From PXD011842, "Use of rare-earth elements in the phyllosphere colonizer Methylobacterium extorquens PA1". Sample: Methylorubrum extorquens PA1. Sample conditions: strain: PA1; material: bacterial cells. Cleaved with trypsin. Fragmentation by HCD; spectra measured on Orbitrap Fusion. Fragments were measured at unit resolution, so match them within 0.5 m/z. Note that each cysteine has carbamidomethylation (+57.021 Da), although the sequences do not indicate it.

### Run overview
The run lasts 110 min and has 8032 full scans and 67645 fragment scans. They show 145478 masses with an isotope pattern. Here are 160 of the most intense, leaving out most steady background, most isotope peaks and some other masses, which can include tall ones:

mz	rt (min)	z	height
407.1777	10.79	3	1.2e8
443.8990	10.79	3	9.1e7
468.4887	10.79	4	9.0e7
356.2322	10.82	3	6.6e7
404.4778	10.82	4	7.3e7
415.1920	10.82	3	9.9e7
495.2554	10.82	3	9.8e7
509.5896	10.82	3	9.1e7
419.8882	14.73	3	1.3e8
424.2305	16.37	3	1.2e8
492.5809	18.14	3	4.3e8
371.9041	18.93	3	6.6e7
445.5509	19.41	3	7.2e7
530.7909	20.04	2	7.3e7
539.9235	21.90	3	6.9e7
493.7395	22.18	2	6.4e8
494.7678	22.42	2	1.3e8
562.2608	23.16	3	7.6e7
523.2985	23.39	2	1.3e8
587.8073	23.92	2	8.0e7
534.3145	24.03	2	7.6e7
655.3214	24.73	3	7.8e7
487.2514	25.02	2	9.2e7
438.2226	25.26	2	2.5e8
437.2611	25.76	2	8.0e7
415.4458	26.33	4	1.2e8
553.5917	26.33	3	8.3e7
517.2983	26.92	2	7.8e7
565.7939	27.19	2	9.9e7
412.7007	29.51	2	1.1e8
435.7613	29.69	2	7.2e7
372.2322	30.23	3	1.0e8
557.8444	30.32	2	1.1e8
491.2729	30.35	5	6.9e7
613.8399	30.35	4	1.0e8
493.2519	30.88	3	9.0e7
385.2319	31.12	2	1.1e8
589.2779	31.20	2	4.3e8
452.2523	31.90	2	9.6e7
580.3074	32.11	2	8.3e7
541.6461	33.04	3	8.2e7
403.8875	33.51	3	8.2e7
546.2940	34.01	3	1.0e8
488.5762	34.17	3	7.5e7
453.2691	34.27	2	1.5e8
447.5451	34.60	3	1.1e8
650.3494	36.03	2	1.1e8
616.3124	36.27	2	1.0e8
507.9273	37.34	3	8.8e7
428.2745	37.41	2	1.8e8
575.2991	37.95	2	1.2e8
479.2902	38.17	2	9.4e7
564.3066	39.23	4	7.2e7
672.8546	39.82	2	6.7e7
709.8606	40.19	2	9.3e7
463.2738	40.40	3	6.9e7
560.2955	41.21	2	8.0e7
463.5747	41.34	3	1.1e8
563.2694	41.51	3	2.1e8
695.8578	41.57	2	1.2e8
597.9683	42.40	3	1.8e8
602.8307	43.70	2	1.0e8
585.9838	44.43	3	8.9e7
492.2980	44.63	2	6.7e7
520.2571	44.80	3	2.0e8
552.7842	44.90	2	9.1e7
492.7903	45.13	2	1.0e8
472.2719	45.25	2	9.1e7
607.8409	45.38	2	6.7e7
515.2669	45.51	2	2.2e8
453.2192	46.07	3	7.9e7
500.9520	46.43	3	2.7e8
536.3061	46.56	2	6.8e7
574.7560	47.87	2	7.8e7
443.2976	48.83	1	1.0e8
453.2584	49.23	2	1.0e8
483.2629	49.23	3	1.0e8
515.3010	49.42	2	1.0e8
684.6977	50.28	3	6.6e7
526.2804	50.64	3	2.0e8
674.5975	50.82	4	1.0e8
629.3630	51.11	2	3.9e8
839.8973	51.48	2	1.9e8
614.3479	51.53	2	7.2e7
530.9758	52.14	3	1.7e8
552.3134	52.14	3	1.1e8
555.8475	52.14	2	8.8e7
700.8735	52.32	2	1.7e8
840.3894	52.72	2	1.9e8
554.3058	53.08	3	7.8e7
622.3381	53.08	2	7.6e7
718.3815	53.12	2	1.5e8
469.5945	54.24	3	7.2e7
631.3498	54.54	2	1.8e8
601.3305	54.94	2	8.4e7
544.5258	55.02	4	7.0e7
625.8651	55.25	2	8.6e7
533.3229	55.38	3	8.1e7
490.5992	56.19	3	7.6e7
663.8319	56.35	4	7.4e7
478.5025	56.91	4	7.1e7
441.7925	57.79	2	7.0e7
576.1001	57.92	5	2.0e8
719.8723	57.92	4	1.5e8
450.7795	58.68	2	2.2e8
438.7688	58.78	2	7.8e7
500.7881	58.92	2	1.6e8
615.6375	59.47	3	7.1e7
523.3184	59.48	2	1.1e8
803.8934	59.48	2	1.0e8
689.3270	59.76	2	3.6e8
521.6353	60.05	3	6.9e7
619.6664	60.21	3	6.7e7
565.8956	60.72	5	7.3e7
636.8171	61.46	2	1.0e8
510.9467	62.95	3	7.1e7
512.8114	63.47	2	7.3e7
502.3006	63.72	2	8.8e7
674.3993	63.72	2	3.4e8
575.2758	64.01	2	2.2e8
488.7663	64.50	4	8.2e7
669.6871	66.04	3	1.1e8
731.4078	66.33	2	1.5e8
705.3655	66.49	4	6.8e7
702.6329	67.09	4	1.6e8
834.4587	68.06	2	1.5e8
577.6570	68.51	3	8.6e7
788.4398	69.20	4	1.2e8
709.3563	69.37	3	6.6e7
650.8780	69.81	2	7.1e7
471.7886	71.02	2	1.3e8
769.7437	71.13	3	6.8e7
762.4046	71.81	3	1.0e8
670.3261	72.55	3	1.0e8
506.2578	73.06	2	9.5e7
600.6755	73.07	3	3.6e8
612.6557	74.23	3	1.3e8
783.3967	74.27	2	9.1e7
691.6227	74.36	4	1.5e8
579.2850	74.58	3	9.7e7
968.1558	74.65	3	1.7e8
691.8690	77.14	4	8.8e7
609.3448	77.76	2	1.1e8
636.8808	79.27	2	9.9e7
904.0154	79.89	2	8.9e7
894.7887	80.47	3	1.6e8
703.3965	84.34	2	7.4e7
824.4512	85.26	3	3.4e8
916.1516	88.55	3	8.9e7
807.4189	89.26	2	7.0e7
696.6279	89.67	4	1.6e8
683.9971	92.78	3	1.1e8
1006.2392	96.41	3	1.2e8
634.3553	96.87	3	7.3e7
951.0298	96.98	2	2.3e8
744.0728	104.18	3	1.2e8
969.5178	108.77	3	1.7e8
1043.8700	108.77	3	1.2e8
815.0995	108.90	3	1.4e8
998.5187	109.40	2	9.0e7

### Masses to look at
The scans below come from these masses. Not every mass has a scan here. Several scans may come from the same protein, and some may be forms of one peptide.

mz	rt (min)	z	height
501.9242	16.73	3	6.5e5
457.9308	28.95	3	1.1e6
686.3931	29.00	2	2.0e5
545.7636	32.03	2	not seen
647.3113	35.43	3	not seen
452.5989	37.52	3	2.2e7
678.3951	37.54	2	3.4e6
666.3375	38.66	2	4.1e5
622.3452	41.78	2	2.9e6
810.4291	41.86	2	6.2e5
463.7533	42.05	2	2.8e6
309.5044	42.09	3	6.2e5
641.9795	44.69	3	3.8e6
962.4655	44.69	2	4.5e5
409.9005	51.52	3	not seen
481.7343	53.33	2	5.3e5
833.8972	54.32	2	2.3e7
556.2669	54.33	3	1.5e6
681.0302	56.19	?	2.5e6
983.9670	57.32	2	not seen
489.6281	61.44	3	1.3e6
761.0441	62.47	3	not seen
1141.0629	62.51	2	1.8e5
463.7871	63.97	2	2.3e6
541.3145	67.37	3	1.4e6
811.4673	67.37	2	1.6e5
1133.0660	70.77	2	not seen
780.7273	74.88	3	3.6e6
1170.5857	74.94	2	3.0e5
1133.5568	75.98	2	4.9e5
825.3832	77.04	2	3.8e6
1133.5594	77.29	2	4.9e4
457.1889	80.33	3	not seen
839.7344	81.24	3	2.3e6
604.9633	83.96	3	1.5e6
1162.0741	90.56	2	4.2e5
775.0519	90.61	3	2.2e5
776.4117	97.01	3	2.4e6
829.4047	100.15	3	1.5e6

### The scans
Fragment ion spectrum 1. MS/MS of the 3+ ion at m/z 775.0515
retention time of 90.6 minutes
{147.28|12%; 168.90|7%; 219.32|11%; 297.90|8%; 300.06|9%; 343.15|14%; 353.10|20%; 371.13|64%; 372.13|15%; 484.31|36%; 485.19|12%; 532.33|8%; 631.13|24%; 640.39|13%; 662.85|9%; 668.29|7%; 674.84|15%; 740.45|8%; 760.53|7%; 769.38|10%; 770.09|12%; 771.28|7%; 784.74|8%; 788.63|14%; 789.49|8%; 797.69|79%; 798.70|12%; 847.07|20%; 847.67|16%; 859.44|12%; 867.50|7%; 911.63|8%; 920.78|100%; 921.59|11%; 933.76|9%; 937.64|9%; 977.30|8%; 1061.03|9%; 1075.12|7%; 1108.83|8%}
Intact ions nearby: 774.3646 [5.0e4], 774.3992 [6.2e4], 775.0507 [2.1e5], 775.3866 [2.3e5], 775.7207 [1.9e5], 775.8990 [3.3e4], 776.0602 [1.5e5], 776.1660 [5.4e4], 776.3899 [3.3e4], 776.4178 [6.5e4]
Peak identities: y1 at 147.28, b3 at 300.06, a4 at 343.15, b4-H2O at 353.10, b4 at 371.13, b4 13C at 372.13, b5 at 484.31, b5 13C at 485.19, b6 at 631.13, y14++ at 740.45, y16-H2O++ at 788.63, y16++ at 797.69, y17++ at 847.07, y18-H2O++ at 911.63, y18++ at 920.78
First choice: (pyro)-QSTAIFVGGGDMAAGERVFEAVK
Conf.: good
Protein: Methylenetetrahydrofolate dehydrogenase (mtdA, A0A1P8QVR4, Methylorubrum extorquens)

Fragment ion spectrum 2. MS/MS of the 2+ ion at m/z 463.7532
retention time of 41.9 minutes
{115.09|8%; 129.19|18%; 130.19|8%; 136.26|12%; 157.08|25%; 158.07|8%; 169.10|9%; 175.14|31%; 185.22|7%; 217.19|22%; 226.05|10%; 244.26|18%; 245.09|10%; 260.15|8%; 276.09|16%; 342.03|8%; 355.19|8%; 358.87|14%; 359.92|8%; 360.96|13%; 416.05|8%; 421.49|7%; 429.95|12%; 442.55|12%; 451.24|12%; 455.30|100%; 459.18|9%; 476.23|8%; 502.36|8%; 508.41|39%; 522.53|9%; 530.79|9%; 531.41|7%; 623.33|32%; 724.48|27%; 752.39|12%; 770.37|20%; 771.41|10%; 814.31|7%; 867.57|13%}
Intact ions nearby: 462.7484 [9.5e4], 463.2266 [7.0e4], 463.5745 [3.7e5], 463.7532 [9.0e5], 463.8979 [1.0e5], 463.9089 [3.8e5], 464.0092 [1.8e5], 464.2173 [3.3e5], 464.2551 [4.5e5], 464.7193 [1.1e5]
Peak identities: a1 at 129.19, y1-H2O at 157.08, y1 at 175.14, a2 at 276.09, b3 at 451.24, y4 at 476.23, b4 at 508.41, y5 at 623.33, b6 at 752.39, y6 at 770.37, y6 13C at 771.41
First choice: RFFGPFR
Conf.: firm
Protein: Methylenetetrahydrofolate dehydrogenase (mtdA, A0A1P8QVR4, Methylorubrum extorquens)

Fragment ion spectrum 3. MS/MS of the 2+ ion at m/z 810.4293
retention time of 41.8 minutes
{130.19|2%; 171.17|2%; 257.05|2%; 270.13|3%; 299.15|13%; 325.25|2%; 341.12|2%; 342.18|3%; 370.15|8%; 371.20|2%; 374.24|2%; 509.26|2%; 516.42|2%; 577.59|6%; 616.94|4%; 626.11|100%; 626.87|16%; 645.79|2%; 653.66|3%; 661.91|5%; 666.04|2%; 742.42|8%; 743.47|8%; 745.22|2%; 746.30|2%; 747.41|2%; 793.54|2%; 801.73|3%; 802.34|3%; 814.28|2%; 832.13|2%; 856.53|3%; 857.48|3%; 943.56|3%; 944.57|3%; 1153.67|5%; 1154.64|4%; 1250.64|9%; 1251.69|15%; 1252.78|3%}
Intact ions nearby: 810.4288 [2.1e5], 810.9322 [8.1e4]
Peak identities: b2 at 171.17, b3 at 299.15, a4 at 342.18, b4 at 370.15, b4 13C at 371.20, y3 at 374.24, y5 at 516.42, y11++ at 577.59, y12-H2O++ at 616.94, y12++ at 626.11, y7 at 742.42, y8 at 856.53, y9 at 943.56, y11 at 1153.67, y11 13C at 1154.64, y12 at 1250.64
First choice: LGQAPPLSNPEAAQAR
Conf.: firm
Protein: Bifunctional glutamine synthetase adenylyltransferase/adenylyl-removing enzyme (glnE, B7KZ36, Methylorubrum extorquens)

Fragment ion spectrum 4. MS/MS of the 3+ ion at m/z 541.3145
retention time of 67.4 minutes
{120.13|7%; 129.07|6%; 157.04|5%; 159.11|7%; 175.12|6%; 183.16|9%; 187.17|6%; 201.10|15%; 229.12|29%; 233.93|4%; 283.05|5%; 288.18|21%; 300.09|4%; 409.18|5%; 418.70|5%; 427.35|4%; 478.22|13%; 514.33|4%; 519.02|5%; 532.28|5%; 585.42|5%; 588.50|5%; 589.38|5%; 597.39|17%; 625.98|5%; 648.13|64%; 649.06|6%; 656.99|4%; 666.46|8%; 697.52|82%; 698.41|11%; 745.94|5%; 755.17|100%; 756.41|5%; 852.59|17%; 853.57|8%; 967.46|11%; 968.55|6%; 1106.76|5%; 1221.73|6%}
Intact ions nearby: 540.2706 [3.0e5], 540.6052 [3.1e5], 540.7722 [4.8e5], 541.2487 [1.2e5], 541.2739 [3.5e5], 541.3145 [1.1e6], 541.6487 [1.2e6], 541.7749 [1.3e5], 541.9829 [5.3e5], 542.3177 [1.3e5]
Peak identities: y1-H2O at 157.04, y1 at 175.12, a2 at 201.10, b2 at 229.12, y2 at 288.18, a3 at 300.09, y4 at 514.33, y5 at 585.42, y10-H2O++ at 588.50, y10++ at 597.39, y11++ at 648.13, y12++ at 697.52, y13-H2O++ at 745.94, y13++ at 755.17, y7-H2O at 852.59, y7-H2O 13C at 853.57
First choice: IDVTLPLREAPEIR
Conf.: firm
Protein: Phenylalanine--tRNA ligase alpha subunit (pheS, A0A2N9AUF0, Methylorubrum extorquens)

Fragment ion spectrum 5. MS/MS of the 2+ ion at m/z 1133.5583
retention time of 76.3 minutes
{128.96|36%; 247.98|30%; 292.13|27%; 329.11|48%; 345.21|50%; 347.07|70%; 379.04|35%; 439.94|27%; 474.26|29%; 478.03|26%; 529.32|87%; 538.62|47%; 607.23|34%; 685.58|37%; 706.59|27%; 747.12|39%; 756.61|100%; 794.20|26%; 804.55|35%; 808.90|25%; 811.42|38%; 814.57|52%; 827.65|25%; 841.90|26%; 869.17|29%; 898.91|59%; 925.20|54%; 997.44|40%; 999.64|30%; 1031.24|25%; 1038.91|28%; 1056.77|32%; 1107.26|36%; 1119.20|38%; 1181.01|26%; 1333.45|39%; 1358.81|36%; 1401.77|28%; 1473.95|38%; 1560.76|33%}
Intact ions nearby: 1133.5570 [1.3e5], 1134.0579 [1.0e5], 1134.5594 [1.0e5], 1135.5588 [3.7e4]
Peak identities: b3-H2O at 329.11, y3 at 345.21, b3 at 347.07, b4 at 478.03, y5 at 529.32, y7 at 685.58, b6 at 706.59, y8 at 756.61, y9 at 827.65, y11 at 999.64, y15 at 1358.81, y16 at 1473.95, y17 at 1560.76
First choice: VSCMLDSN(deam)GSNTTAAAGVALVVK
Conf.: good
Protein: Methylenetetrahydrofolate dehydrogenase (mtdA, A0A1P8QVR4, Methylorubrum extorquens)

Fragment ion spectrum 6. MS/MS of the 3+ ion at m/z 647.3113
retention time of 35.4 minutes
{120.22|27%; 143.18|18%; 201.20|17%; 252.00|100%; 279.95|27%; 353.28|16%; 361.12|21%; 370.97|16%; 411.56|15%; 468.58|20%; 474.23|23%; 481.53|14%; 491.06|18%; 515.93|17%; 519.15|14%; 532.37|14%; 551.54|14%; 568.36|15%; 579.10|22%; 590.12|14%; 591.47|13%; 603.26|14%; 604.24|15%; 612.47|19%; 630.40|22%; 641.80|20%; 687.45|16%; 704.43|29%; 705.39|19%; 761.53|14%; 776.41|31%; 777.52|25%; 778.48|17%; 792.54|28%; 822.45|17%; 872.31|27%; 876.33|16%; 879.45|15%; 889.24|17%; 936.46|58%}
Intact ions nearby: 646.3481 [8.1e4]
Peak identities: immonium F at 120.22, y5++ at 252.00, y3 at 361.12, y8 at 822.45, y9 at 879.45, y10 at 936.46
First choice: EKQSTAIFVGGGDM(ox)AAGER
Conf.: good
Protein: Methylenetetrahydrofolate dehydrogenase (mtdA, A0A1P8QVR4, Methylorubrum extorquens)

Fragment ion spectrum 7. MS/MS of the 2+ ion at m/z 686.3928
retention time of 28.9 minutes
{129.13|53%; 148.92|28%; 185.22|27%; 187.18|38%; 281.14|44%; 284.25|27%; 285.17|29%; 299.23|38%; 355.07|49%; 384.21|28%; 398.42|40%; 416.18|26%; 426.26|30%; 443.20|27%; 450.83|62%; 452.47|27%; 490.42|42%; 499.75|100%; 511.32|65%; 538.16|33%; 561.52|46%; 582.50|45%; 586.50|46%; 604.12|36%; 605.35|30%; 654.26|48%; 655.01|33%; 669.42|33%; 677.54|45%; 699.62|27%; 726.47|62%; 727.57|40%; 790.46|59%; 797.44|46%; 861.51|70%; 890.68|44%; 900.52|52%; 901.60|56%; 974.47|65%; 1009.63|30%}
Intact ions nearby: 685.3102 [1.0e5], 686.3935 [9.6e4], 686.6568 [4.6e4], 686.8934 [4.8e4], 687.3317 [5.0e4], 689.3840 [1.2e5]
Peak identities: b3 at 299.23, b4 at 398.42, b5 at 511.32, b6 at 582.50, precursor-H2O++ at 677.54, y8 at 790.46, b9 at 797.44, y9 at 861.51, y10 at 974.47
First choice: KAVVLAGTGPVGM(ox)R
Conf.: good
Protein: Methylenetetrahydrofolate dehydrogenase (mtdA, A0A1P8QVR4, Methylorubrum extorquens)

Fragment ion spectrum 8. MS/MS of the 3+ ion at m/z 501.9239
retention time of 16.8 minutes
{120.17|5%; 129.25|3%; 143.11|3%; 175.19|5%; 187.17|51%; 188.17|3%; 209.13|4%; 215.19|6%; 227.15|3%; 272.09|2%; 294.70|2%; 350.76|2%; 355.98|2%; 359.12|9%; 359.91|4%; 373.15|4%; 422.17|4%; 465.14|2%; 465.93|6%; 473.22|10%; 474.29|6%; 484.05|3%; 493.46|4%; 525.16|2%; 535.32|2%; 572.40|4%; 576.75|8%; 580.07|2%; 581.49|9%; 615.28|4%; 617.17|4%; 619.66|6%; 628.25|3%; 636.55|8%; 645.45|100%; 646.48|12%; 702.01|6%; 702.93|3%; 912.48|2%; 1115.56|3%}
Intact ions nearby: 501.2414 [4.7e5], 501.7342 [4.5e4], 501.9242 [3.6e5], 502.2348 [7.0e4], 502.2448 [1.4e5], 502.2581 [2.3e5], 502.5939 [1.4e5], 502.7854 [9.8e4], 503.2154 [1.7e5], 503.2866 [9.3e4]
Peak identities: y1 at 175.19, a2 at 187.17, b2 at 215.19, b3 at 272.09, y4++ at 294.70, y5++ at 359.12, y9++ at 581.49, y10++ at 617.17, y11-H2O++ at 636.55, y11++ at 645.45, y12++ at 702.01, y7-NH3 at 912.48
First choice: TLGAMTPDERKER
Conf.: firm
Protein: Phenylalanine--tRNA ligase alpha subunit (pheS, A0A2N9AUF0, Methylorubrum extorquens)

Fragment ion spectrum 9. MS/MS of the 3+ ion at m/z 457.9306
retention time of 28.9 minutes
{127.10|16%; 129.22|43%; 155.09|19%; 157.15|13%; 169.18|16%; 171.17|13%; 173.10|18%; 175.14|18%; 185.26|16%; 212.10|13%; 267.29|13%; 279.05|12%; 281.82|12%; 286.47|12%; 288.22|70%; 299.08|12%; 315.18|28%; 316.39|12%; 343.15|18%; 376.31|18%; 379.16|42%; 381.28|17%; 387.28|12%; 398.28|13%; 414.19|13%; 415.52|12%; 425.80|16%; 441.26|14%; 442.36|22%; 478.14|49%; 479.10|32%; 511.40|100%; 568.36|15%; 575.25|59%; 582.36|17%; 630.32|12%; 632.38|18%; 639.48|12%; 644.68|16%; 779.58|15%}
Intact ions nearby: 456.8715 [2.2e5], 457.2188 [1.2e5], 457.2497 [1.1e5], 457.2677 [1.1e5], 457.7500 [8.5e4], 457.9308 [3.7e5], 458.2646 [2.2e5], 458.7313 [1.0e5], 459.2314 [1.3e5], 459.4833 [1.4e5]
Same neutral mass as scan 7, at another charge and at about the same time. Shared peaks include that scan's b4, b5 and b6.
Peak identities: y1 at 175.14, y5++ at 288.22, y3 at 379.16, b4-NH3 at 381.28, b4 at 398.28, y4 at 478.14, b5 at 511.40, y5 at 575.25, b6 at 582.36, y6 at 632.38, b7 at 639.48
First choice: KAVVLAGTGPVGM(ox)R
Conf.: firm
Protein: Methylenetetrahydrofolate dehydrogenase (mtdA, A0A1P8QVR4, Methylorubrum extorquens)

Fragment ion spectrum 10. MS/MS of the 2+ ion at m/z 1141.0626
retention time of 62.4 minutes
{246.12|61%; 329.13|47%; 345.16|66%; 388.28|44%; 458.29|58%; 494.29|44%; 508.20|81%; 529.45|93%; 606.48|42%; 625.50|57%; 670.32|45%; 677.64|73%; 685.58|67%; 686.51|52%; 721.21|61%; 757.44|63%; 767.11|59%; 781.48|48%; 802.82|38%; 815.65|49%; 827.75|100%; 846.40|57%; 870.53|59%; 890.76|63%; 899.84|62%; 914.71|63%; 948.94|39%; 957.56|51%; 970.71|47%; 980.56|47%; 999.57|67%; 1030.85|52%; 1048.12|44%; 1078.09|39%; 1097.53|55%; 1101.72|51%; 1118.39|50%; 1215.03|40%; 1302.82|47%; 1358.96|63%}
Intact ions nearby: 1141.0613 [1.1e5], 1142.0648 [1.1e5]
Compared with scan 5, the neutral mass is about 15.01 Da heavier. The peaks in common include scan 5's y3, y5, y7, y9, y11 and y15.
Peak identities: y2 at 246.12, b3-H2O at 329.13, y3 at 345.16, y4 at 458.29, b4 at 494.29, y5 at 529.45, y7 at 685.58, y9 at 827.75, b9 at 980.56, y11 at 999.57, y21++ at 1048.12, y13 at 1215.03, y15 at 1358.96
First choice: VSCM(ox)LDSNGSNTTAAAGVALVVK
Conf.: firm
Protein: Methylenetetrahydrofolate dehydrogenase (mtdA, A0A1P8QVR4, Methylorubrum extorquens)

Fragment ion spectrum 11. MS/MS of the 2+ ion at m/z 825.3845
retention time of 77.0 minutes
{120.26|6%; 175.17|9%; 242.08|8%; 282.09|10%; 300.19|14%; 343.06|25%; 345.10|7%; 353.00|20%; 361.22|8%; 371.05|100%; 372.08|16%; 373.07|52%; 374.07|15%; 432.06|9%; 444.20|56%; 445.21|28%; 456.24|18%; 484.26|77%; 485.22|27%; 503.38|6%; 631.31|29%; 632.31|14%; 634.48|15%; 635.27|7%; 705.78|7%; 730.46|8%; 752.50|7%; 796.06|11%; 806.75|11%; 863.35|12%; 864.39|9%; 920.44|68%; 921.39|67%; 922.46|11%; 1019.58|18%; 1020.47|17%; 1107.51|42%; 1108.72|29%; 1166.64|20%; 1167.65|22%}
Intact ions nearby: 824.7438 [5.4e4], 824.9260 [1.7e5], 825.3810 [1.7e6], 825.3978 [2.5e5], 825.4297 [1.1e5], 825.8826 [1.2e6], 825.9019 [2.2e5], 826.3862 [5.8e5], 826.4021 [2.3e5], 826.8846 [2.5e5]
Relative to scan 1, this peptide measures about 673.38 Da lighter. Recurring here: that scan's b3, b4, b5 and b6.
Peak identities: immonium F at 120.26, y1 at 175.17, b3-H2O at 282.09, b3 at 300.19, a4 or y3-H2O at 343.06, y3 at 361.22, b4 at 371.05, b4 13C at 372.08, y4 or y9++ at 432.06, a5 at 456.24, b5 at 484.26, b5 13C at 485.22, y5 at 503.38, b6 at 631.31, b6 13C at 632.31, y6 at 634.48, b7 at 730.46, y9 at 863.35, y10 at 920.44, y11 at 1019.58, y12 at 1166.64
First choice: (pyro)-QSTAIFVGGGDMAAGER
Conf.: firm
Protein: Methylenetetrahydrofolate dehydrogenase (mtdA, A0A1P8QVR4, Methylorubrum extorquens)

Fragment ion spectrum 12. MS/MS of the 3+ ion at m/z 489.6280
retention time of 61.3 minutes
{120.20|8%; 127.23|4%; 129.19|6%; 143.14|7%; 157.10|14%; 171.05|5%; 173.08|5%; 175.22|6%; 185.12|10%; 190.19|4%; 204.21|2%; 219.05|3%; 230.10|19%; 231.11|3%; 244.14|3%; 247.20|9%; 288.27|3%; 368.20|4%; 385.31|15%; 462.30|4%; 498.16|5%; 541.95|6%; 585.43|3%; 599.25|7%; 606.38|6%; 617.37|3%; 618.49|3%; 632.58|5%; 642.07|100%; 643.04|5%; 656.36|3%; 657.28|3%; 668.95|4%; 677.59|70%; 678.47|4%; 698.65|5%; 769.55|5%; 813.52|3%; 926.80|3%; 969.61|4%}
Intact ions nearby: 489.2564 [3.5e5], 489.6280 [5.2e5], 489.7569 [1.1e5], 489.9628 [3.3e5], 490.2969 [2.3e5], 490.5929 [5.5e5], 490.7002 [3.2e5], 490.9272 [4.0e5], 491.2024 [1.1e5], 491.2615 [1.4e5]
Peak identities: y1-H2O or a2 at 157.10, y1 at 175.22, b2 at 185.12, y2 at 288.27, y3 or b4 at 385.31, y10++ at 606.38, y11++ at 642.07, y12++ at 677.59, y6 at 698.65, b7 at 769.55, y7 at 813.52, y8 at 926.80, b9 at 969.61
First choice: LAAERIDVTLPLR
Conf.: firm
Protein: Phenylalanine--tRNA ligase alpha subunit (pheS, A0A2N9AUF0, Methylorubrum extorquens)

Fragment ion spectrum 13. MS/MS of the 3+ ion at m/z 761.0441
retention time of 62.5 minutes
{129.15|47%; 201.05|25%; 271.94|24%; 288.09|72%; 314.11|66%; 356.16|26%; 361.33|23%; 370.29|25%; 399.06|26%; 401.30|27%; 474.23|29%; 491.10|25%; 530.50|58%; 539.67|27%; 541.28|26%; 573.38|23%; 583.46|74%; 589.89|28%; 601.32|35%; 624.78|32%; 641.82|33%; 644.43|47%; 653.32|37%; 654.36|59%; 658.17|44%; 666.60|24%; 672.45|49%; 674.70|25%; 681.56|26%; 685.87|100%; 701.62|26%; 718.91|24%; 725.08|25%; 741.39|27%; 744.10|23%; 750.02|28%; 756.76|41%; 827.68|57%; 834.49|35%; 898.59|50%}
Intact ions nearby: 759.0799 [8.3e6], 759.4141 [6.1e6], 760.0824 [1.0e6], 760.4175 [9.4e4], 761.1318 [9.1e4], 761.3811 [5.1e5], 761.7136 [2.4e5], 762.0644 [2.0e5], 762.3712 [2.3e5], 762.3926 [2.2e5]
Peak identities: b9++ at 491.10, b12++ at 641.82, y7 at 685.87, b14-H2O++ at 718.91, y8 at 756.76, y9 or b17++ at 827.68, y10 at 898.59
First choice: VSCM(ox)LDSNGSNTTAAAGVALVVK
Conf.: tentative
Protein: Methylenetetrahydrofolate dehydrogenase (mtdA, A0A1P8QVR4, Methylorubrum extorquens), if the peptide is right

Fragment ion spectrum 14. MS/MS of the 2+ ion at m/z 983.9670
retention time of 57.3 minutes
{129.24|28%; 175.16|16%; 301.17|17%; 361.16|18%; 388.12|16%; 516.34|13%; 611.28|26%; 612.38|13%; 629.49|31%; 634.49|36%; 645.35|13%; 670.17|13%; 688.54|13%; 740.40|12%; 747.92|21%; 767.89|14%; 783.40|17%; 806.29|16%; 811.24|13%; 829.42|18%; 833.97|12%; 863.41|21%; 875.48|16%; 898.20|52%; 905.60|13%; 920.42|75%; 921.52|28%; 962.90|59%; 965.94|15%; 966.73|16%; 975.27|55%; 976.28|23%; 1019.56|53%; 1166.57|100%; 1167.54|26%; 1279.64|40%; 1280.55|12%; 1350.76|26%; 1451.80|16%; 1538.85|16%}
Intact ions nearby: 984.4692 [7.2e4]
Compared with scan 11, this peptide measures about 317.16 Da heavier. Recurring here: scan 11's y1, y3, y6, y9, y10, y11 and y12. Moved by the same mass: scan 11's b4 to 688.54 (b6 here).
Peak identities: y1 at 175.16, b2 at 301.17, y3 at 361.16, b4 at 516.34, y6 at 634.49, b6-H2O at 670.17, b6 at 688.54, b7-H2O at 783.40, y8 at 806.29, y17++ at 833.97, y9 at 863.41, y10 at 920.42, y10 13C at 921.52, precursor-H2O++ at 975.27, y11 at 1019.56, y12 at 1166.57, y12 13C at 1167.54, y13 at 1279.64, y13 13C at 1280.55, y14 at 1350.76, y15 at 1451.80, y16 at 1538.85
First choice: EK(carb)QSTAIFVGGGDMAAGER
Conf.: tentative
Could also be: (carb)-EKQSTAIFVGGGDMAAGER (tentative)
These differ only in where the modification sits.
Protein: Methylenetetrahydrofolate dehydrogenase (mtdA, A0A1P8QVR4, Methylorubrum extorquens)

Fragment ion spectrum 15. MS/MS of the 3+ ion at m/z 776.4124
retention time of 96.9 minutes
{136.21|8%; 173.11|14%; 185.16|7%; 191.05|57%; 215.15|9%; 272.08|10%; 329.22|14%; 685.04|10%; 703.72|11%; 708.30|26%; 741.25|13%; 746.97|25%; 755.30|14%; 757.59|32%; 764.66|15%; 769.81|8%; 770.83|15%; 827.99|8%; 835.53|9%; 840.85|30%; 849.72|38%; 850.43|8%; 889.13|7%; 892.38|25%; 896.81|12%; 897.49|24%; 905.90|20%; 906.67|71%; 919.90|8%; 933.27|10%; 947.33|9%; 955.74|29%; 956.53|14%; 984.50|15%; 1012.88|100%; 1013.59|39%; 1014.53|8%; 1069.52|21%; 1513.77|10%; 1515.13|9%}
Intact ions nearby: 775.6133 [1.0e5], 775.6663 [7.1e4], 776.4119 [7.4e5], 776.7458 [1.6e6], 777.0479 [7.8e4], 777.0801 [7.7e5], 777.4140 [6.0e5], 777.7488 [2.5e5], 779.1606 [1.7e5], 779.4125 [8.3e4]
Peak identities: immonium Y at 136.21, y2-H2O at 173.11, y2 at 191.05, b3++ at 215.15, a2 at 272.08, b11++ at 708.30, b20+++ at 746.97, b12++ at 757.59, b14-H2O++ or b14-NH3++ at 840.85, b14++ at 849.72, b15++ at 905.90, b7 at 933.27, b16++ at 955.74, b17++ at 984.50, b18++ at 1012.88, b19++ at 1069.52, b12 at 1513.77
First choice: WLEHYGFRPIDVPSLVGGLTA
Conf.: firm
Protein: Phenylalanine--tRNA ligase alpha subunit (pheS, A0A2N9AUF0, Methylorubrum extorquens)

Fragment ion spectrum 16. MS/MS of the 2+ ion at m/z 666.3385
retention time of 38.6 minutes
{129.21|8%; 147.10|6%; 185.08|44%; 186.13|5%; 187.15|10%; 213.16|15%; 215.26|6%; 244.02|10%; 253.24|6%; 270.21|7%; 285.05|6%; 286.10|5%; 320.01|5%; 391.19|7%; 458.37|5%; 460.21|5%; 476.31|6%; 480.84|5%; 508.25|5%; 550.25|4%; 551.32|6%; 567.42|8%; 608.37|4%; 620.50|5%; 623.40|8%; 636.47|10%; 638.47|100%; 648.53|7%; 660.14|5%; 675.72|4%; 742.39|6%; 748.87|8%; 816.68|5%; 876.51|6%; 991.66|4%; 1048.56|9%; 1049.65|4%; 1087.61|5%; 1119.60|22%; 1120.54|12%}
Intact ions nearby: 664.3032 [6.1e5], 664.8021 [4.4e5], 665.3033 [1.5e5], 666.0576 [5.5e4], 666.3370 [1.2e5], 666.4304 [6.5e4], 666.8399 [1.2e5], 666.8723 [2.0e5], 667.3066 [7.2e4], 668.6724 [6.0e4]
Peak identities: y1-H2O at 129.21, y1 at 147.10, a2 at 185.08, b2 at 213.16, y4-H2O at 458.37, y4 at 476.31, y11-H2O++ at 551.32, b6-H2O at 567.42, y8 at 876.51, y9 at 991.66, y10 at 1048.56, y10 13C at 1049.65, y11 at 1119.60, y11 13C at 1120.54
First choice: VIAGDESLAEEAK
Conf.: firm
Protein: Bifunctional glutamine synthetase adenylyltransferase/adenylyl-removing enzyme (glnE, B7KZ36, Methylorubrum extorquens)

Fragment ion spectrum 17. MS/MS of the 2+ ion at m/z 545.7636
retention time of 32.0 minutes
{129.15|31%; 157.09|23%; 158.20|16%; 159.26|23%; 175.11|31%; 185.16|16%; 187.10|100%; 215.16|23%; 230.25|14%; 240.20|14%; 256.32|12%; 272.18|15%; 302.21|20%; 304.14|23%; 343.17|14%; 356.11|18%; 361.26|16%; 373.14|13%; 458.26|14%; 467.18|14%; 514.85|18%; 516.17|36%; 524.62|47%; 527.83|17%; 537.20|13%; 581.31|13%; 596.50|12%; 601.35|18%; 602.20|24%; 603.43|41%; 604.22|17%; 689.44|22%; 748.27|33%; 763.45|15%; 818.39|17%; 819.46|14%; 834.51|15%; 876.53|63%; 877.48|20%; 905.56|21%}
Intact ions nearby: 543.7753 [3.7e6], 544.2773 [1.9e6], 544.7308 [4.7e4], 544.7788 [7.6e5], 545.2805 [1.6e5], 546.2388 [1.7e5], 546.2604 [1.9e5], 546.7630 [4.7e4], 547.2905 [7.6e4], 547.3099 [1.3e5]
Against scan 8, the neutral mass is about 413.24 Da lighter. Recurring here: scan 8's b2, b3 and y1.
Peak identities: y1-H2O at 157.09, y1 at 175.11, a2 at 187.10, b2 at 215.16, b3 at 272.18, y2 at 304.14, b4 at 343.17, y4 at 516.17, y6 at 748.27, y8 at 876.53, y8 13C at 877.48
First choice: TLGAMTPDER
Conf.: firm
Protein: Phenylalanine--tRNA ligase alpha subunit (pheS, A0A2N9AUF0, Methylorubrum extorquens)

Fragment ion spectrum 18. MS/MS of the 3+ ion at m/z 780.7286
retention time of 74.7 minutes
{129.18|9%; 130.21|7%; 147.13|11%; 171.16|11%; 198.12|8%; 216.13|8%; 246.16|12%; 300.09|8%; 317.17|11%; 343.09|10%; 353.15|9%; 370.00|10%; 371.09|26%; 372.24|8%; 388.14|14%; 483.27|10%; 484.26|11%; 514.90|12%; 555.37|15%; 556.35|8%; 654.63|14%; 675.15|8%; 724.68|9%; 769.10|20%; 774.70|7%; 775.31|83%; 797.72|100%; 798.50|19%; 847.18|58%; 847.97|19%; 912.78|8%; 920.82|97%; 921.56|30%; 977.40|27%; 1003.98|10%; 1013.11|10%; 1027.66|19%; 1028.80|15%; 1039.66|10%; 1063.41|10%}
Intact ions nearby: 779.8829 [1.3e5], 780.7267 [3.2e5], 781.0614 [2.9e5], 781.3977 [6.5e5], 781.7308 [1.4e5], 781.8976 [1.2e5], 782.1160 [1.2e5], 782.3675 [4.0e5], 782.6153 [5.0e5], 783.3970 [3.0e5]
Compared with scan 1, the neutral mass is about 17.03 Da heavier. Recurring here: that scan's y1, y16++, y17++ and y18++. Moved by the same mass: that scan's b4 to 388.14.
Peak identities: y1 at 147.13, b2-H2O at 198.12, b2 at 216.13, y2 at 246.16, y3 or b3 at 317.17, b4-NH3 at 371.09, b4-NH3 13C at 372.24, b4 at 388.14, b5-H2O at 483.27, b5-NH3 at 484.26, y12++ at 654.63, y15++ at 769.10, precursor-H2O+++ at 774.70, y16++ at 797.72, y17++ at 847.18, y18++ at 920.82, y8 or y19++ at 977.40, y21++ at 1063.41
First choice: QSTAIFVGGGDMAAGERVFEAVK
Conf.: firm
Protein: Methylenetetrahydrofolate dehydrogenase (mtdA, A0A1P8QVR4, Methylorubrum extorquens)

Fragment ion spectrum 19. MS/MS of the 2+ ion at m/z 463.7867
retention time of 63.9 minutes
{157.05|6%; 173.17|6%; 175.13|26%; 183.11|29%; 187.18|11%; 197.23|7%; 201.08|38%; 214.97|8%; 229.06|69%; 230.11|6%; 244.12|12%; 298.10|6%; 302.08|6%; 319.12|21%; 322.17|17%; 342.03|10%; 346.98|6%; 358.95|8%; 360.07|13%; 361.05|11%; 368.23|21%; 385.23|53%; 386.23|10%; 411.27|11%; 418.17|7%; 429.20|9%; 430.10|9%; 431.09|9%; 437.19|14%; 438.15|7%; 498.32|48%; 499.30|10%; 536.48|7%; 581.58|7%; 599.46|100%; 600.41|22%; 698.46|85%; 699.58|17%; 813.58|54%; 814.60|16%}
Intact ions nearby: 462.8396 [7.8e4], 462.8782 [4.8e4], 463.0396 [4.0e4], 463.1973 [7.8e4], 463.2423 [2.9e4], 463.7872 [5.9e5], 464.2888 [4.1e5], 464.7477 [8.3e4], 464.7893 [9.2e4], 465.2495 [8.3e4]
Compared with scan 12, this peptide measures about 540.30 Da lighter. The peaks in common include scan 12's y1, y6 and y7. Moved by the same mass: that scan's b7 to 229.06 (b2 here), b9 to 429.20 (b4 here).
Peak identities: y1-H2O at 157.05, y1 at 175.13, a2 at 201.08, b2 at 229.06, y3-NH3 at 368.23, y3 at 385.23, y3 13C at 386.23, b4-H2O at 411.27, b4 at 429.20, y4 at 498.32, y4 13C at 499.30, y5 at 599.46, y5 13C at 600.41, y6 at 698.46, y6 13C at 699.58, y7 at 813.58, y7 13C at 814.60
First choice: IDVTLPLR
Conf.: firm
Protein: Phenylalanine--tRNA ligase alpha subunit (pheS, A0A2N9AUF0, Methylorubrum extorquens)

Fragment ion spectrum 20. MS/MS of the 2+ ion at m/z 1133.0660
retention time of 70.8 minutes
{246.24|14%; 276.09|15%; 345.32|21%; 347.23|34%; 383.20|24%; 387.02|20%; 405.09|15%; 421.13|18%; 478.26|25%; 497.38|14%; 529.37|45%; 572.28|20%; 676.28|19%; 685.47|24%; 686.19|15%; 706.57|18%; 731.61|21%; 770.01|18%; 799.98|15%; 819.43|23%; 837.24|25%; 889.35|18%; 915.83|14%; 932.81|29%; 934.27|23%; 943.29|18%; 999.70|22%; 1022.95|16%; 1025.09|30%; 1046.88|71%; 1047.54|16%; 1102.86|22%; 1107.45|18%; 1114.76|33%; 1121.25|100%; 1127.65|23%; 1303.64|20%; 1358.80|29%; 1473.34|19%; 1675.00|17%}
Compared with scan 5, the neutral mass is about 0.98 Da lighter. Recurring here: scan 5's b3, b4, y3, y5, y7, y11 and y15.
Peak identities: y2 at 246.24, y3 at 345.32, b3 at 347.23, b4 at 478.26, y5 at 529.37, y7 at 685.47, b8-H2O at 889.35, y11 at 999.70, y15 at 1358.80, y18 at 1675.00
First choice: VSCMLDSNGSNTTAAAGVALVVK
Conf.: good
Protein: Methylenetetrahydrofolate dehydrogenase (mtdA, A0A1P8QVR4, Methylorubrum extorquens)

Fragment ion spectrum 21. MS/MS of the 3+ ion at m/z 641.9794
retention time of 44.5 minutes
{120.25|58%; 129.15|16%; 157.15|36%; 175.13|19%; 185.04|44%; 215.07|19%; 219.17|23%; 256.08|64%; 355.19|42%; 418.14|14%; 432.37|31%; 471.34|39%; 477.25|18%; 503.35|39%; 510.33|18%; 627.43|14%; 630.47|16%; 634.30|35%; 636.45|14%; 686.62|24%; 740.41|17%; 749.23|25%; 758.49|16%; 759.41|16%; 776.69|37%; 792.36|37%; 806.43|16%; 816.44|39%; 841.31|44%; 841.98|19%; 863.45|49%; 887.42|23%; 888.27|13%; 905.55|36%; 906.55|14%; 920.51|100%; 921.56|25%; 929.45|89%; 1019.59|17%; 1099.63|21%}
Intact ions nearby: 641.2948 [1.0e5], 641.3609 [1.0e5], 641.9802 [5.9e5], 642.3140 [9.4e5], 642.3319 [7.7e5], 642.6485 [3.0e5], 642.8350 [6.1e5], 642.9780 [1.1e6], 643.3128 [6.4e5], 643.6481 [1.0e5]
Against scan 6, this peptide measures about 16.00 Da lighter. Shifted by that mass: scan 6's y8 to 806.43, y9 to 863.45, y10 to 920.51.
Peak identities: immonium F at 120.25, y1-H2O at 157.15, y1 at 175.13, y4 or y9++ at 432.37, y5 at 503.35, y11++ at 510.33, b6-H2O at 627.43, y6 at 634.30, b7-H2O at 740.41, y7 at 749.23, b7 at 758.49, y8 at 806.43, y9 at 863.45, b8-H2O at 887.42, b8-H2O 13C at 888.27, b8 at 905.55, b8 13C at 906.55, y10 at 920.51, y10 13C at 921.56, y11 at 1019.59
First choice: EKQSTAIFVGGGDMAAGER
Conf.: firm
Protein: Methylenetetrahydrofolate dehydrogenase (mtdA, A0A1P8QVR4, Methylorubrum extorquens)

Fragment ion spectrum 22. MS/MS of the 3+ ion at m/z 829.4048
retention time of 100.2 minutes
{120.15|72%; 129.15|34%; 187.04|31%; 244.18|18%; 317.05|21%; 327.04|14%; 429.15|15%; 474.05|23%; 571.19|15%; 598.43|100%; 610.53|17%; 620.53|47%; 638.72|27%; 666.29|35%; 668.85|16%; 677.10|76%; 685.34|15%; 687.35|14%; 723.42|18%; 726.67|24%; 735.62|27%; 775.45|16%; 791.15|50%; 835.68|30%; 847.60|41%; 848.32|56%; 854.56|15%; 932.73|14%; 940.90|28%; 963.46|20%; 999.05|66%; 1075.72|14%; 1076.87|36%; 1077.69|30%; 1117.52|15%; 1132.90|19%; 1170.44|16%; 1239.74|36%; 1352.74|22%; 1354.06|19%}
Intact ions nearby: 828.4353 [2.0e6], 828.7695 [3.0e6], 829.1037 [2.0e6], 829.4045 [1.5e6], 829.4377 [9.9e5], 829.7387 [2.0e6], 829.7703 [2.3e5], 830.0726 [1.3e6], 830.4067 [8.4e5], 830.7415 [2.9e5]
Peak identities: immonium F at 120.15, y5 at 598.43, y11++ at 620.53, y12++ at 677.10, y13++ at 726.67, y6 at 735.62, b7-H2O at 775.45, y14++ at 791.15, y15++ at 847.60, y16++ at 940.90, y19++ at 1076.87, y20-H2O++ at 1132.90, y21++ at 1170.44, y11 at 1239.74, y12 at 1352.74
First choice: FGEGTDWLEVLGCGMVHPNVLR
Conf.: good
Protein: Phenylalanine--tRNA ligase alpha subunit (pheS, A0A2N9AUF0, Methylorubrum extorquens)

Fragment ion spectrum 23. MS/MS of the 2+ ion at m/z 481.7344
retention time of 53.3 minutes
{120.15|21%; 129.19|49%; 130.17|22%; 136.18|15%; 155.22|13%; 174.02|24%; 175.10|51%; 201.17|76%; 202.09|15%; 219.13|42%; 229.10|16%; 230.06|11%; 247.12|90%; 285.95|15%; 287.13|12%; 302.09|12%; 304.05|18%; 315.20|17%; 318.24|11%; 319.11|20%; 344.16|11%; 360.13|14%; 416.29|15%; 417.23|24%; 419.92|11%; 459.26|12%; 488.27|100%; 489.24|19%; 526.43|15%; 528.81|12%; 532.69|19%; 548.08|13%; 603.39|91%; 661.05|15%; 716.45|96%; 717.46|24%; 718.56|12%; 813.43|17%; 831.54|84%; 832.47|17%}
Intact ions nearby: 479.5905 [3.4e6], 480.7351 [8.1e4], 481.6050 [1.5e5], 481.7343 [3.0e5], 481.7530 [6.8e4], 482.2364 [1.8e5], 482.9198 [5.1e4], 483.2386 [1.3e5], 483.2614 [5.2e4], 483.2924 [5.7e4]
Peak identities: y1 at 175.10, a2 at 219.13, b2-H2O at 229.10, b2 at 247.12, y5++ at 302.09, y2 at 304.05, b3 at 360.13, y7++ at 416.29, y3 at 417.23, y4 at 488.27, y4 13C at 489.24, y5 at 603.39, y6 at 716.45, y6 13C at 717.46, y7-H2O at 813.43, y7 at 831.54, y7 13C at 832.47
First choice: MDLDALER
Conf.: firm
Protein: Phenylalanine--tRNA ligase alpha subunit (pheS, A0A2N9AUF0, Methylorubrum extorquens)

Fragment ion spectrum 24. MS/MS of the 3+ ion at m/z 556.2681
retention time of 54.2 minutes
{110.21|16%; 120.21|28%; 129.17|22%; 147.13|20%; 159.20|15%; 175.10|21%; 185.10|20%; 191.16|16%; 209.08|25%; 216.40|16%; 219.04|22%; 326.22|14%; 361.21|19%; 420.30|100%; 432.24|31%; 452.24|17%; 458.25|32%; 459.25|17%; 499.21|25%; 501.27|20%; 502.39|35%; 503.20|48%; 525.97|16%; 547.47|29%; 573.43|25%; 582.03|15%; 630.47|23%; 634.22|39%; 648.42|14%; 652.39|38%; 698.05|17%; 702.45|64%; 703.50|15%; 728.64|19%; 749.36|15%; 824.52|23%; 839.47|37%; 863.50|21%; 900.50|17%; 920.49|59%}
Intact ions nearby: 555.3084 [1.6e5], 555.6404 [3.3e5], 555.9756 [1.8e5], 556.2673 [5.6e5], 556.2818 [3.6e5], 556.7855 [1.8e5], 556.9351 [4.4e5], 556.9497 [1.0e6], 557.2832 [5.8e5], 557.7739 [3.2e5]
Relative to scan 11, the neutral mass is about 17.03 Da heavier. The peaks in common include that scan's y1, y3, y5, y6, y9 and y10. Moved by the same mass: that scan's b5 to 501.27, b6 to 648.42.
Peak identities: immonium F at 120.21, b3++ at 159.20, y1 at 175.10, y3 at 361.21, y4 at 432.24, b5 at 501.27, y5 at 503.20, y6 at 634.22, b6 at 648.42, y7 at 749.36, y9 at 863.50, b10-H2O at 900.50, y10 at 920.49
First choice: QSTAIFVGGGDMAAGER
Conf.: firm
Protein: Methylenetetrahydrofolate dehydrogenase (mtdA, A0A1P8QVR4, Methylorubrum extorquens)

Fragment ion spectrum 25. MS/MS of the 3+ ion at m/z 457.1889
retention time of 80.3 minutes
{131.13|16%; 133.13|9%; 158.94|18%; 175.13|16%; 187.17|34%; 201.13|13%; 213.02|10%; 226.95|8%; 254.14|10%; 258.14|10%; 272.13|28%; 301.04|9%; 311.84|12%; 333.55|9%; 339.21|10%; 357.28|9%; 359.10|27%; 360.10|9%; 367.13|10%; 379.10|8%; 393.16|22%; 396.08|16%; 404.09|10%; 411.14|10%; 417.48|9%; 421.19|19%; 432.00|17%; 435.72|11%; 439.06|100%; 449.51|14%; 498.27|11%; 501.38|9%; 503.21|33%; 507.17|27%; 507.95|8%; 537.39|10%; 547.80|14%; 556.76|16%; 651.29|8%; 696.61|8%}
Peak identities: none
First choice: unknown

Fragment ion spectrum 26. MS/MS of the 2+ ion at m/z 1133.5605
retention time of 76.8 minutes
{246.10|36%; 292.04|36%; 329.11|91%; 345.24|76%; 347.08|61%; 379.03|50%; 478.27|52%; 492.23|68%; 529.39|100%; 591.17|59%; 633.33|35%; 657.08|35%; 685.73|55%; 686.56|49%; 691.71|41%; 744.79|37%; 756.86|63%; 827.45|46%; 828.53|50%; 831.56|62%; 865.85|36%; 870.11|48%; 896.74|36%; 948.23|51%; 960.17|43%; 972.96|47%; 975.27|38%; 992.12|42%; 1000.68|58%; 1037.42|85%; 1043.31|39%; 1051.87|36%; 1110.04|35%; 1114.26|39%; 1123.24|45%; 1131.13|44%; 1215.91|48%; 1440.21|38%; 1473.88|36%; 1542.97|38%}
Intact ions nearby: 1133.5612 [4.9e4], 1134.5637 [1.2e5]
The same precursor as scan 5. Recurring here: scan 5's b3, b4, y3, y5, y9 and y16.
Peak identities: y2 at 246.10, b3-H2O at 329.11, y3 at 345.24, b3 at 347.08, b4 at 478.27, y5 at 529.39, b5 at 591.17, y9 at 827.45, y16 at 1473.88
First choice: VSCMLDSN(deam)GSNTTAAAGVALVVK
Conf.: tentative
Could also be: VSCMLDSNGSN(deam)TTAAAGVALVVK (speculative)
These differ only in where the modification sits.
Protein: Methylenetetrahydrofolate dehydrogenase (mtdA, A0A1P8QVR4, Methylorubrum extorquens), if the peptide is right

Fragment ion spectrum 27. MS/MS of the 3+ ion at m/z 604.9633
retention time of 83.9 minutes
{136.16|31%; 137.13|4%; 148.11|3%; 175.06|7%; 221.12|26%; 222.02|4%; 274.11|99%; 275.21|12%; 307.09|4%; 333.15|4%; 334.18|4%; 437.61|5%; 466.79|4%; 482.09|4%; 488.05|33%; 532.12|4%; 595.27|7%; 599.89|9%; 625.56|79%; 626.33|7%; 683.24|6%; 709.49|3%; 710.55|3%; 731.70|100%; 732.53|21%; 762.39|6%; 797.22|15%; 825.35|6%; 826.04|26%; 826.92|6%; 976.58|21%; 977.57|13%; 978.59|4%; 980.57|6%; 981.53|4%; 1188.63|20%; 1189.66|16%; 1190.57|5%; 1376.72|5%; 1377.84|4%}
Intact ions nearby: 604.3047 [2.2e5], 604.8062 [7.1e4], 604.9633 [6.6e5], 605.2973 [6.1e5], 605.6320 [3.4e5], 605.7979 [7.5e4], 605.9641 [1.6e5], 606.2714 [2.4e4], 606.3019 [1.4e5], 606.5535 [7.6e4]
Peak identities: immonium Y at 136.16, y1 at 175.06, b2 at 221.12, y2 at 274.11, b3-H2O at 334.18, y12+++ at 488.05, y10++ at 625.56, y12++ at 731.70, y13++ at 797.22, y14++ at 825.35, y8 at 980.57, y8 13C at 981.53
First choice: YGMPDLRPFFEADVR
Conf.: firm
Protein: Phenylalanine--tRNA ligase alpha subunit (pheS, A0A2N9AUF0, Methylorubrum extorquens)

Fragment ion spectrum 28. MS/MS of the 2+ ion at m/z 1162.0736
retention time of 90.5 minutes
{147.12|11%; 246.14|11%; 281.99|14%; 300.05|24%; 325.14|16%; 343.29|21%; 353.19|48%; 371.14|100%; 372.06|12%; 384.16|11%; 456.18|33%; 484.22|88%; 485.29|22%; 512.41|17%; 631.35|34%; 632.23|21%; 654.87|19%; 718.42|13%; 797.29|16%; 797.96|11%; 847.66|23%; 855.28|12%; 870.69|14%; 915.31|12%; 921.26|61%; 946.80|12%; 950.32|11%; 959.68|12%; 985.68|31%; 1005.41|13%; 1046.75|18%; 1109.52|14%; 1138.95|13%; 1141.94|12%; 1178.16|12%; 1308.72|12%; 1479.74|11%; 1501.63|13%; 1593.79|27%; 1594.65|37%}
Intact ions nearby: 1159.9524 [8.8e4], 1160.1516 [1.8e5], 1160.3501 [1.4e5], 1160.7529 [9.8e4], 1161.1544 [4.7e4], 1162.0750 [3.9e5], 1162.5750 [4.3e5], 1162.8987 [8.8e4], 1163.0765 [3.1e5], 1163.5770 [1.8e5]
Same neutral mass as scan 1, at another charge and at about the same time. The peaks in common include scan 1's b3, b4, b5, b6, y1 and y16++.
Peak identities: y1 at 147.12, y2 at 246.14, b3-H2O at 281.99, b3 at 300.05, a4 at 343.29, b4-H2O at 353.19, b4 at 371.14, b4 13C at 372.06, a5 at 456.18, b5 at 484.22, b5 13C at 485.29, b6 at 631.35, y16++ at 797.29, y14 at 1479.74, y16 at 1593.79
First choice: (pyro)-QSTAIFVGGGDMAAGERVFEAVK
Conf.: good
Protein: Methylenetetrahydrofolate dehydrogenase (mtdA, A0A1P8QVR4, Methylorubrum extorquens)

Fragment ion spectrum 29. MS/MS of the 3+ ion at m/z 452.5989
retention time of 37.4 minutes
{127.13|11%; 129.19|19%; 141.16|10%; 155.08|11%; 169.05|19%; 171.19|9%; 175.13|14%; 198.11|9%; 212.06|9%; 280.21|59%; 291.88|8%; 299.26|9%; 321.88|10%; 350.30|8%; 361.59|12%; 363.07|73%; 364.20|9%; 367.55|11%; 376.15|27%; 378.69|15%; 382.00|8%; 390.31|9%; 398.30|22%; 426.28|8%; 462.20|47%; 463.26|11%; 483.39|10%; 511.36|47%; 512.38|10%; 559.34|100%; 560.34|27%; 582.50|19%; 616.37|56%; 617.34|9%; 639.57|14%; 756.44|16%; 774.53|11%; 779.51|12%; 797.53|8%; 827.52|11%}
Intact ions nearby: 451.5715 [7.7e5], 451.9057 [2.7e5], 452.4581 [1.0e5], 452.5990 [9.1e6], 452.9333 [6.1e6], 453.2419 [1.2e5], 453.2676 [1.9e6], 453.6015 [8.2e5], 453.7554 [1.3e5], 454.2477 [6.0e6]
Compared with scan 9, this peptide measures about 16.00 Da lighter. Shared peaks include that scan's b4, b5, b6, b7 and y1. Shifted by that mass, divided by the ion's charge: that scan's y3 to 363.07, y4 to 462.20, y5 to 559.34, y5++ to 280.21, y6 to 616.37.
Peak identities: y1 at 175.13, y5++ at 280.21, b6++ at 291.88, b3 at 299.26, y7-H2O++ at 350.30, y3 at 363.07, y3 13C at 364.20, b9-H2O++ at 390.31, b4 at 398.30, y4 at 462.20, y4 13C at 463.26, a5 at 483.39, b5 at 511.36, b5 13C at 512.38, y5 at 559.34, y5 13C at 560.34, b6 at 582.50, y6 at 616.37, y6 13C at 617.34, b7 at 639.57, y8 at 774.53, b9-H2O at 779.51, b9 at 797.53
First choice: KAVVLAGTGPVGMR
Conf.: firm
Protein: Methylenetetrahydrofolate dehydrogenase (mtdA, A0A1P8QVR4, Methylorubrum extorquens)

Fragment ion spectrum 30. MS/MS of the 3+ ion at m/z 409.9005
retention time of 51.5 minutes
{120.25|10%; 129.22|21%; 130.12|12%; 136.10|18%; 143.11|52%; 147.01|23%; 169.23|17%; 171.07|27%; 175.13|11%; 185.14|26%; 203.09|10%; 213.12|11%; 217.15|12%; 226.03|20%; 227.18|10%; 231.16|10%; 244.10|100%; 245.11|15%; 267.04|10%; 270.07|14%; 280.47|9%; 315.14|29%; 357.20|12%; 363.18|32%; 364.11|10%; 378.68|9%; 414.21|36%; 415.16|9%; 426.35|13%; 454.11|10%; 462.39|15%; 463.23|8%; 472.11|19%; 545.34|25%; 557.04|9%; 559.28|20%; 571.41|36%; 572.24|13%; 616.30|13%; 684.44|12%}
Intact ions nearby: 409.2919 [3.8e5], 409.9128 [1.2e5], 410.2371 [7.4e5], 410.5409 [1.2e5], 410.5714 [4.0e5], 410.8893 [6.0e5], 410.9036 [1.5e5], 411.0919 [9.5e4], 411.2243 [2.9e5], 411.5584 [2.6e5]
Against scan 29, this peptide measures about 128.10 Da lighter. Recurring here: scan 29's y1, y3, y5 and y6. Moved by the same mass: scan 29's b3 to 171.07 (b2 here), b4 to 270.07 (b3 here).
Peak identities: a2 at 143.11, b2 at 171.07, y1 at 175.13, b3 at 270.07, y3 at 363.18, y3 13C at 364.11, y9-H2O++ at 414.21, y5 at 559.28, y6 at 616.30
First choice: AVVLAGTGPVGMR
Conf.: firm
Protein: Methylenetetrahydrofolate dehydrogenase (mtdA, A0A1P8QVR4, Methylorubrum extorquens)

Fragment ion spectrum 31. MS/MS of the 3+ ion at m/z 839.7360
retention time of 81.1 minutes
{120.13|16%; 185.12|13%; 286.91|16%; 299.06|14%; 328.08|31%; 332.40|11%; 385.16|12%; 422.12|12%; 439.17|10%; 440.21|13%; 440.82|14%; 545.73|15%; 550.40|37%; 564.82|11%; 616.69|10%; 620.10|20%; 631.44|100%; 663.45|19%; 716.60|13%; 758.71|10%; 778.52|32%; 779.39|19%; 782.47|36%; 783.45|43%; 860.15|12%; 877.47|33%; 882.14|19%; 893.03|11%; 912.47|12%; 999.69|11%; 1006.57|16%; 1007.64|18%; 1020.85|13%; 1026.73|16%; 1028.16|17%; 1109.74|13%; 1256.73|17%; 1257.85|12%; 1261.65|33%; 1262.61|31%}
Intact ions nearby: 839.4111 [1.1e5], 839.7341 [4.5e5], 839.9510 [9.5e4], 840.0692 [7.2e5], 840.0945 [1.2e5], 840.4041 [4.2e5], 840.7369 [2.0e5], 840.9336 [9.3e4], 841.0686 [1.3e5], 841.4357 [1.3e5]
Peak identities: immonium F at 120.13, y5++ at 332.40, b7++ at 440.21, y4 at 550.40, b10-H2O++ at 620.10, y11++ at 631.44, y5 at 663.45, y6 at 778.52, y6 13C at 779.39, b6 at 782.47, y7 at 877.47, y8 at 1006.57, b8 at 1026.73, b9-H2O at 1109.74, b10 at 1256.73, b10 13C at 1257.85, y11 at 1261.65, y11 13C at 1262.61
First choice: FRPSFFPFTEPSAEVDIQCSR
Conf.: firm
Protein: Phenylalanine--tRNA ligase alpha subunit (pheS, A0A2N9AUF0, Methylorubrum extorquens)

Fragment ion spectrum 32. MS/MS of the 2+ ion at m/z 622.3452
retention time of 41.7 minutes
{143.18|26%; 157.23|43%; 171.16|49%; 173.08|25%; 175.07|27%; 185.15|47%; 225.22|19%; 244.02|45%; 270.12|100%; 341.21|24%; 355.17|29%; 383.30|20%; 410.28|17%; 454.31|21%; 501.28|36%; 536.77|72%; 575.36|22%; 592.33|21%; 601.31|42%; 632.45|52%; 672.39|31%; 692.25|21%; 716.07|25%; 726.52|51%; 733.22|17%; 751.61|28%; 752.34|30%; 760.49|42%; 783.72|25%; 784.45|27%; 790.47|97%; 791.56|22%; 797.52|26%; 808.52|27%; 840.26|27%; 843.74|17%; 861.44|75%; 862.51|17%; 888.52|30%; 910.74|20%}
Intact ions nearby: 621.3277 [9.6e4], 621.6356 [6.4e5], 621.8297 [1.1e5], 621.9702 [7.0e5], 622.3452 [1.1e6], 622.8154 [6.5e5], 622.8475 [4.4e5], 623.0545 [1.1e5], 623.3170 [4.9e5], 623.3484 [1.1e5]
Relative to scan 30, this peptide measures about 16.00 Da heavier. The peaks in common include that scan's b2, b3 and y1. Moved by the same mass: that scan's y5 to 575.36, y6 to 632.45.
Peak identities: a2 at 143.18, y1-H2O at 157.23, b2 at 171.16, y1 at 175.07, b3 at 270.12, a4 at 355.17, b4 at 383.30, b5 at 454.31, y5 at 575.36, y6 at 632.45, y7 at 733.22, y8 at 790.47, y8 13C at 791.56, y9 at 861.44, y9 13C at 862.51
First choice: AVVLAGTGPVGM(ox)R
Conf.: firm
Protein: Methylenetetrahydrofolate dehydrogenase (mtdA, A0A1P8QVR4, Methylorubrum extorquens)

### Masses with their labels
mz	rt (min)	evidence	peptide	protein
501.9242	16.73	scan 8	TLGAMTPDERKER	pheS
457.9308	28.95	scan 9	KAVVLAGTGPVGM(ox)R	mtdA
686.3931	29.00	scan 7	KAVVLAGTGPVGM(ox)R	mtdA
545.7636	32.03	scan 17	TLGAMTPDER	pheS
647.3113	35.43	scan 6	EKQSTAIFVGGGDM(ox)AAGER	mtdA
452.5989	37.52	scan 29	KAVVLAGTGPVGMR	mtdA
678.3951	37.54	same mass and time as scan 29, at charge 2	KAVVLAGTGPVGMR	mtdA
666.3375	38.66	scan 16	VIAGDESLAEEAK	glnE
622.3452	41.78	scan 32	AVVLAGTGPVGM(ox)R	mtdA
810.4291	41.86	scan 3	LGQAPPLSNPEAAQAR	glnE
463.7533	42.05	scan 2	RFFGPFR	mtdA
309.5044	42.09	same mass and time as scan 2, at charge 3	RFFGPFR	mtdA
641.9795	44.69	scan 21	EKQSTAIFVGGGDMAAGER	mtdA
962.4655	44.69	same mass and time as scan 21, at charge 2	EKQSTAIFVGGGDMAAGER	mtdA
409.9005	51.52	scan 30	AVVLAGTGPVGMR	mtdA
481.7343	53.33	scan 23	MDLDALER	pheS
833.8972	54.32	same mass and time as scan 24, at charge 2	QSTAIFVGGGDMAAGER	mtdA
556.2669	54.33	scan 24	QSTAIFVGGGDMAAGER	mtdA
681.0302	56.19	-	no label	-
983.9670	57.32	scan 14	EK(carb)QSTAIFVGGGDMAAGER (site uncertain)	mtdA
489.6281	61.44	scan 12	LAAERIDVTLPLR	pheS
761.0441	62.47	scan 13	VSCM(ox)LDSNGSNTTAAAGVALVVK (uncertain)	mtdA, if the peptide is right
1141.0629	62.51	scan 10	VSCM(ox)LDSNGSNTTAAAGVALVVK	mtdA
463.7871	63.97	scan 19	IDVTLPLR	pheS
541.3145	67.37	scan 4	IDVTLPLREAPEIR	pheS
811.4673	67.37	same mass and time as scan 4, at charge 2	IDVTLPLREAPEIR	pheS
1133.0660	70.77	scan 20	VSCMLDSNGSNTTAAAGVALVVK	mtdA
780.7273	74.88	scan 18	QSTAIFVGGGDMAAGERVFEAVK	mtdA
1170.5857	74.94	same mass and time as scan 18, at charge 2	QSTAIFVGGGDMAAGERVFEAVK	mtdA
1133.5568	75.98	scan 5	VSCMLDSN(deam)GSNTTAAAGVALVVK	mtdA
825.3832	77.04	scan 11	(pyro)-QSTAIFVGGGDMAAGER	mtdA
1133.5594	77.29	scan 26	VSCMLDSN(deam)GSNTTAAAGVALVVK (uncertain)	mtdA, if the peptide is right
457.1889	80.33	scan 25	no label	-
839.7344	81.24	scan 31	FRPSFFPFTEPSAEVDIQCSR	pheS
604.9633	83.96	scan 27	YGMPDLRPFFEADVR	pheS
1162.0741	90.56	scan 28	(pyro)-QSTAIFVGGGDMAAGERVFEAVK	mtdA
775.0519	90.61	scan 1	(pyro)-QSTAIFVGGGDMAAGERVFEAVK	mtdA
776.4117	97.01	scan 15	WLEHYGFRPIDVPSLVGGLTA	pheS
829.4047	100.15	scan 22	FGEGTDWLEVLGCGMVHPNVLR	pheS

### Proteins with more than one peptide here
- Scans 1, 2, 5, 6, 7, 9, 10, 11, 14, 18, 20, 21, 24, 28, 29, 30 and 32: 7 peptides of Methylenetetrahydrofolate dehydrogenase (mtdA, A0A1P8QVR4, Methylorubrum extorquens). These scans cover residues 57-81, 83-112 and 122-135 of its 288 residues. Scans 13 and 26 may belong here too.
- Scans 3 and 16: 2 peptides of Bifunctional glutamine synthetase adenylyltransferase/adenylyl-removing enzyme (glnE, B7KZ36, Methylorubrum extorquens). These scans cover residues 22-37 and 812-824 of its 985 residues.
- Scans 4, 8, 12, 15, 17, 19, 22, 23, 27 and 31: 10 peptides of Phenylalanine--tRNA ligase alpha subunit (pheS, A0A2N9AUF0, Methylorubrum extorquens). These scans cover residues 1-8, 43-55, 86-104, 250-270, 277-298 and 324-359 of its 359 residues.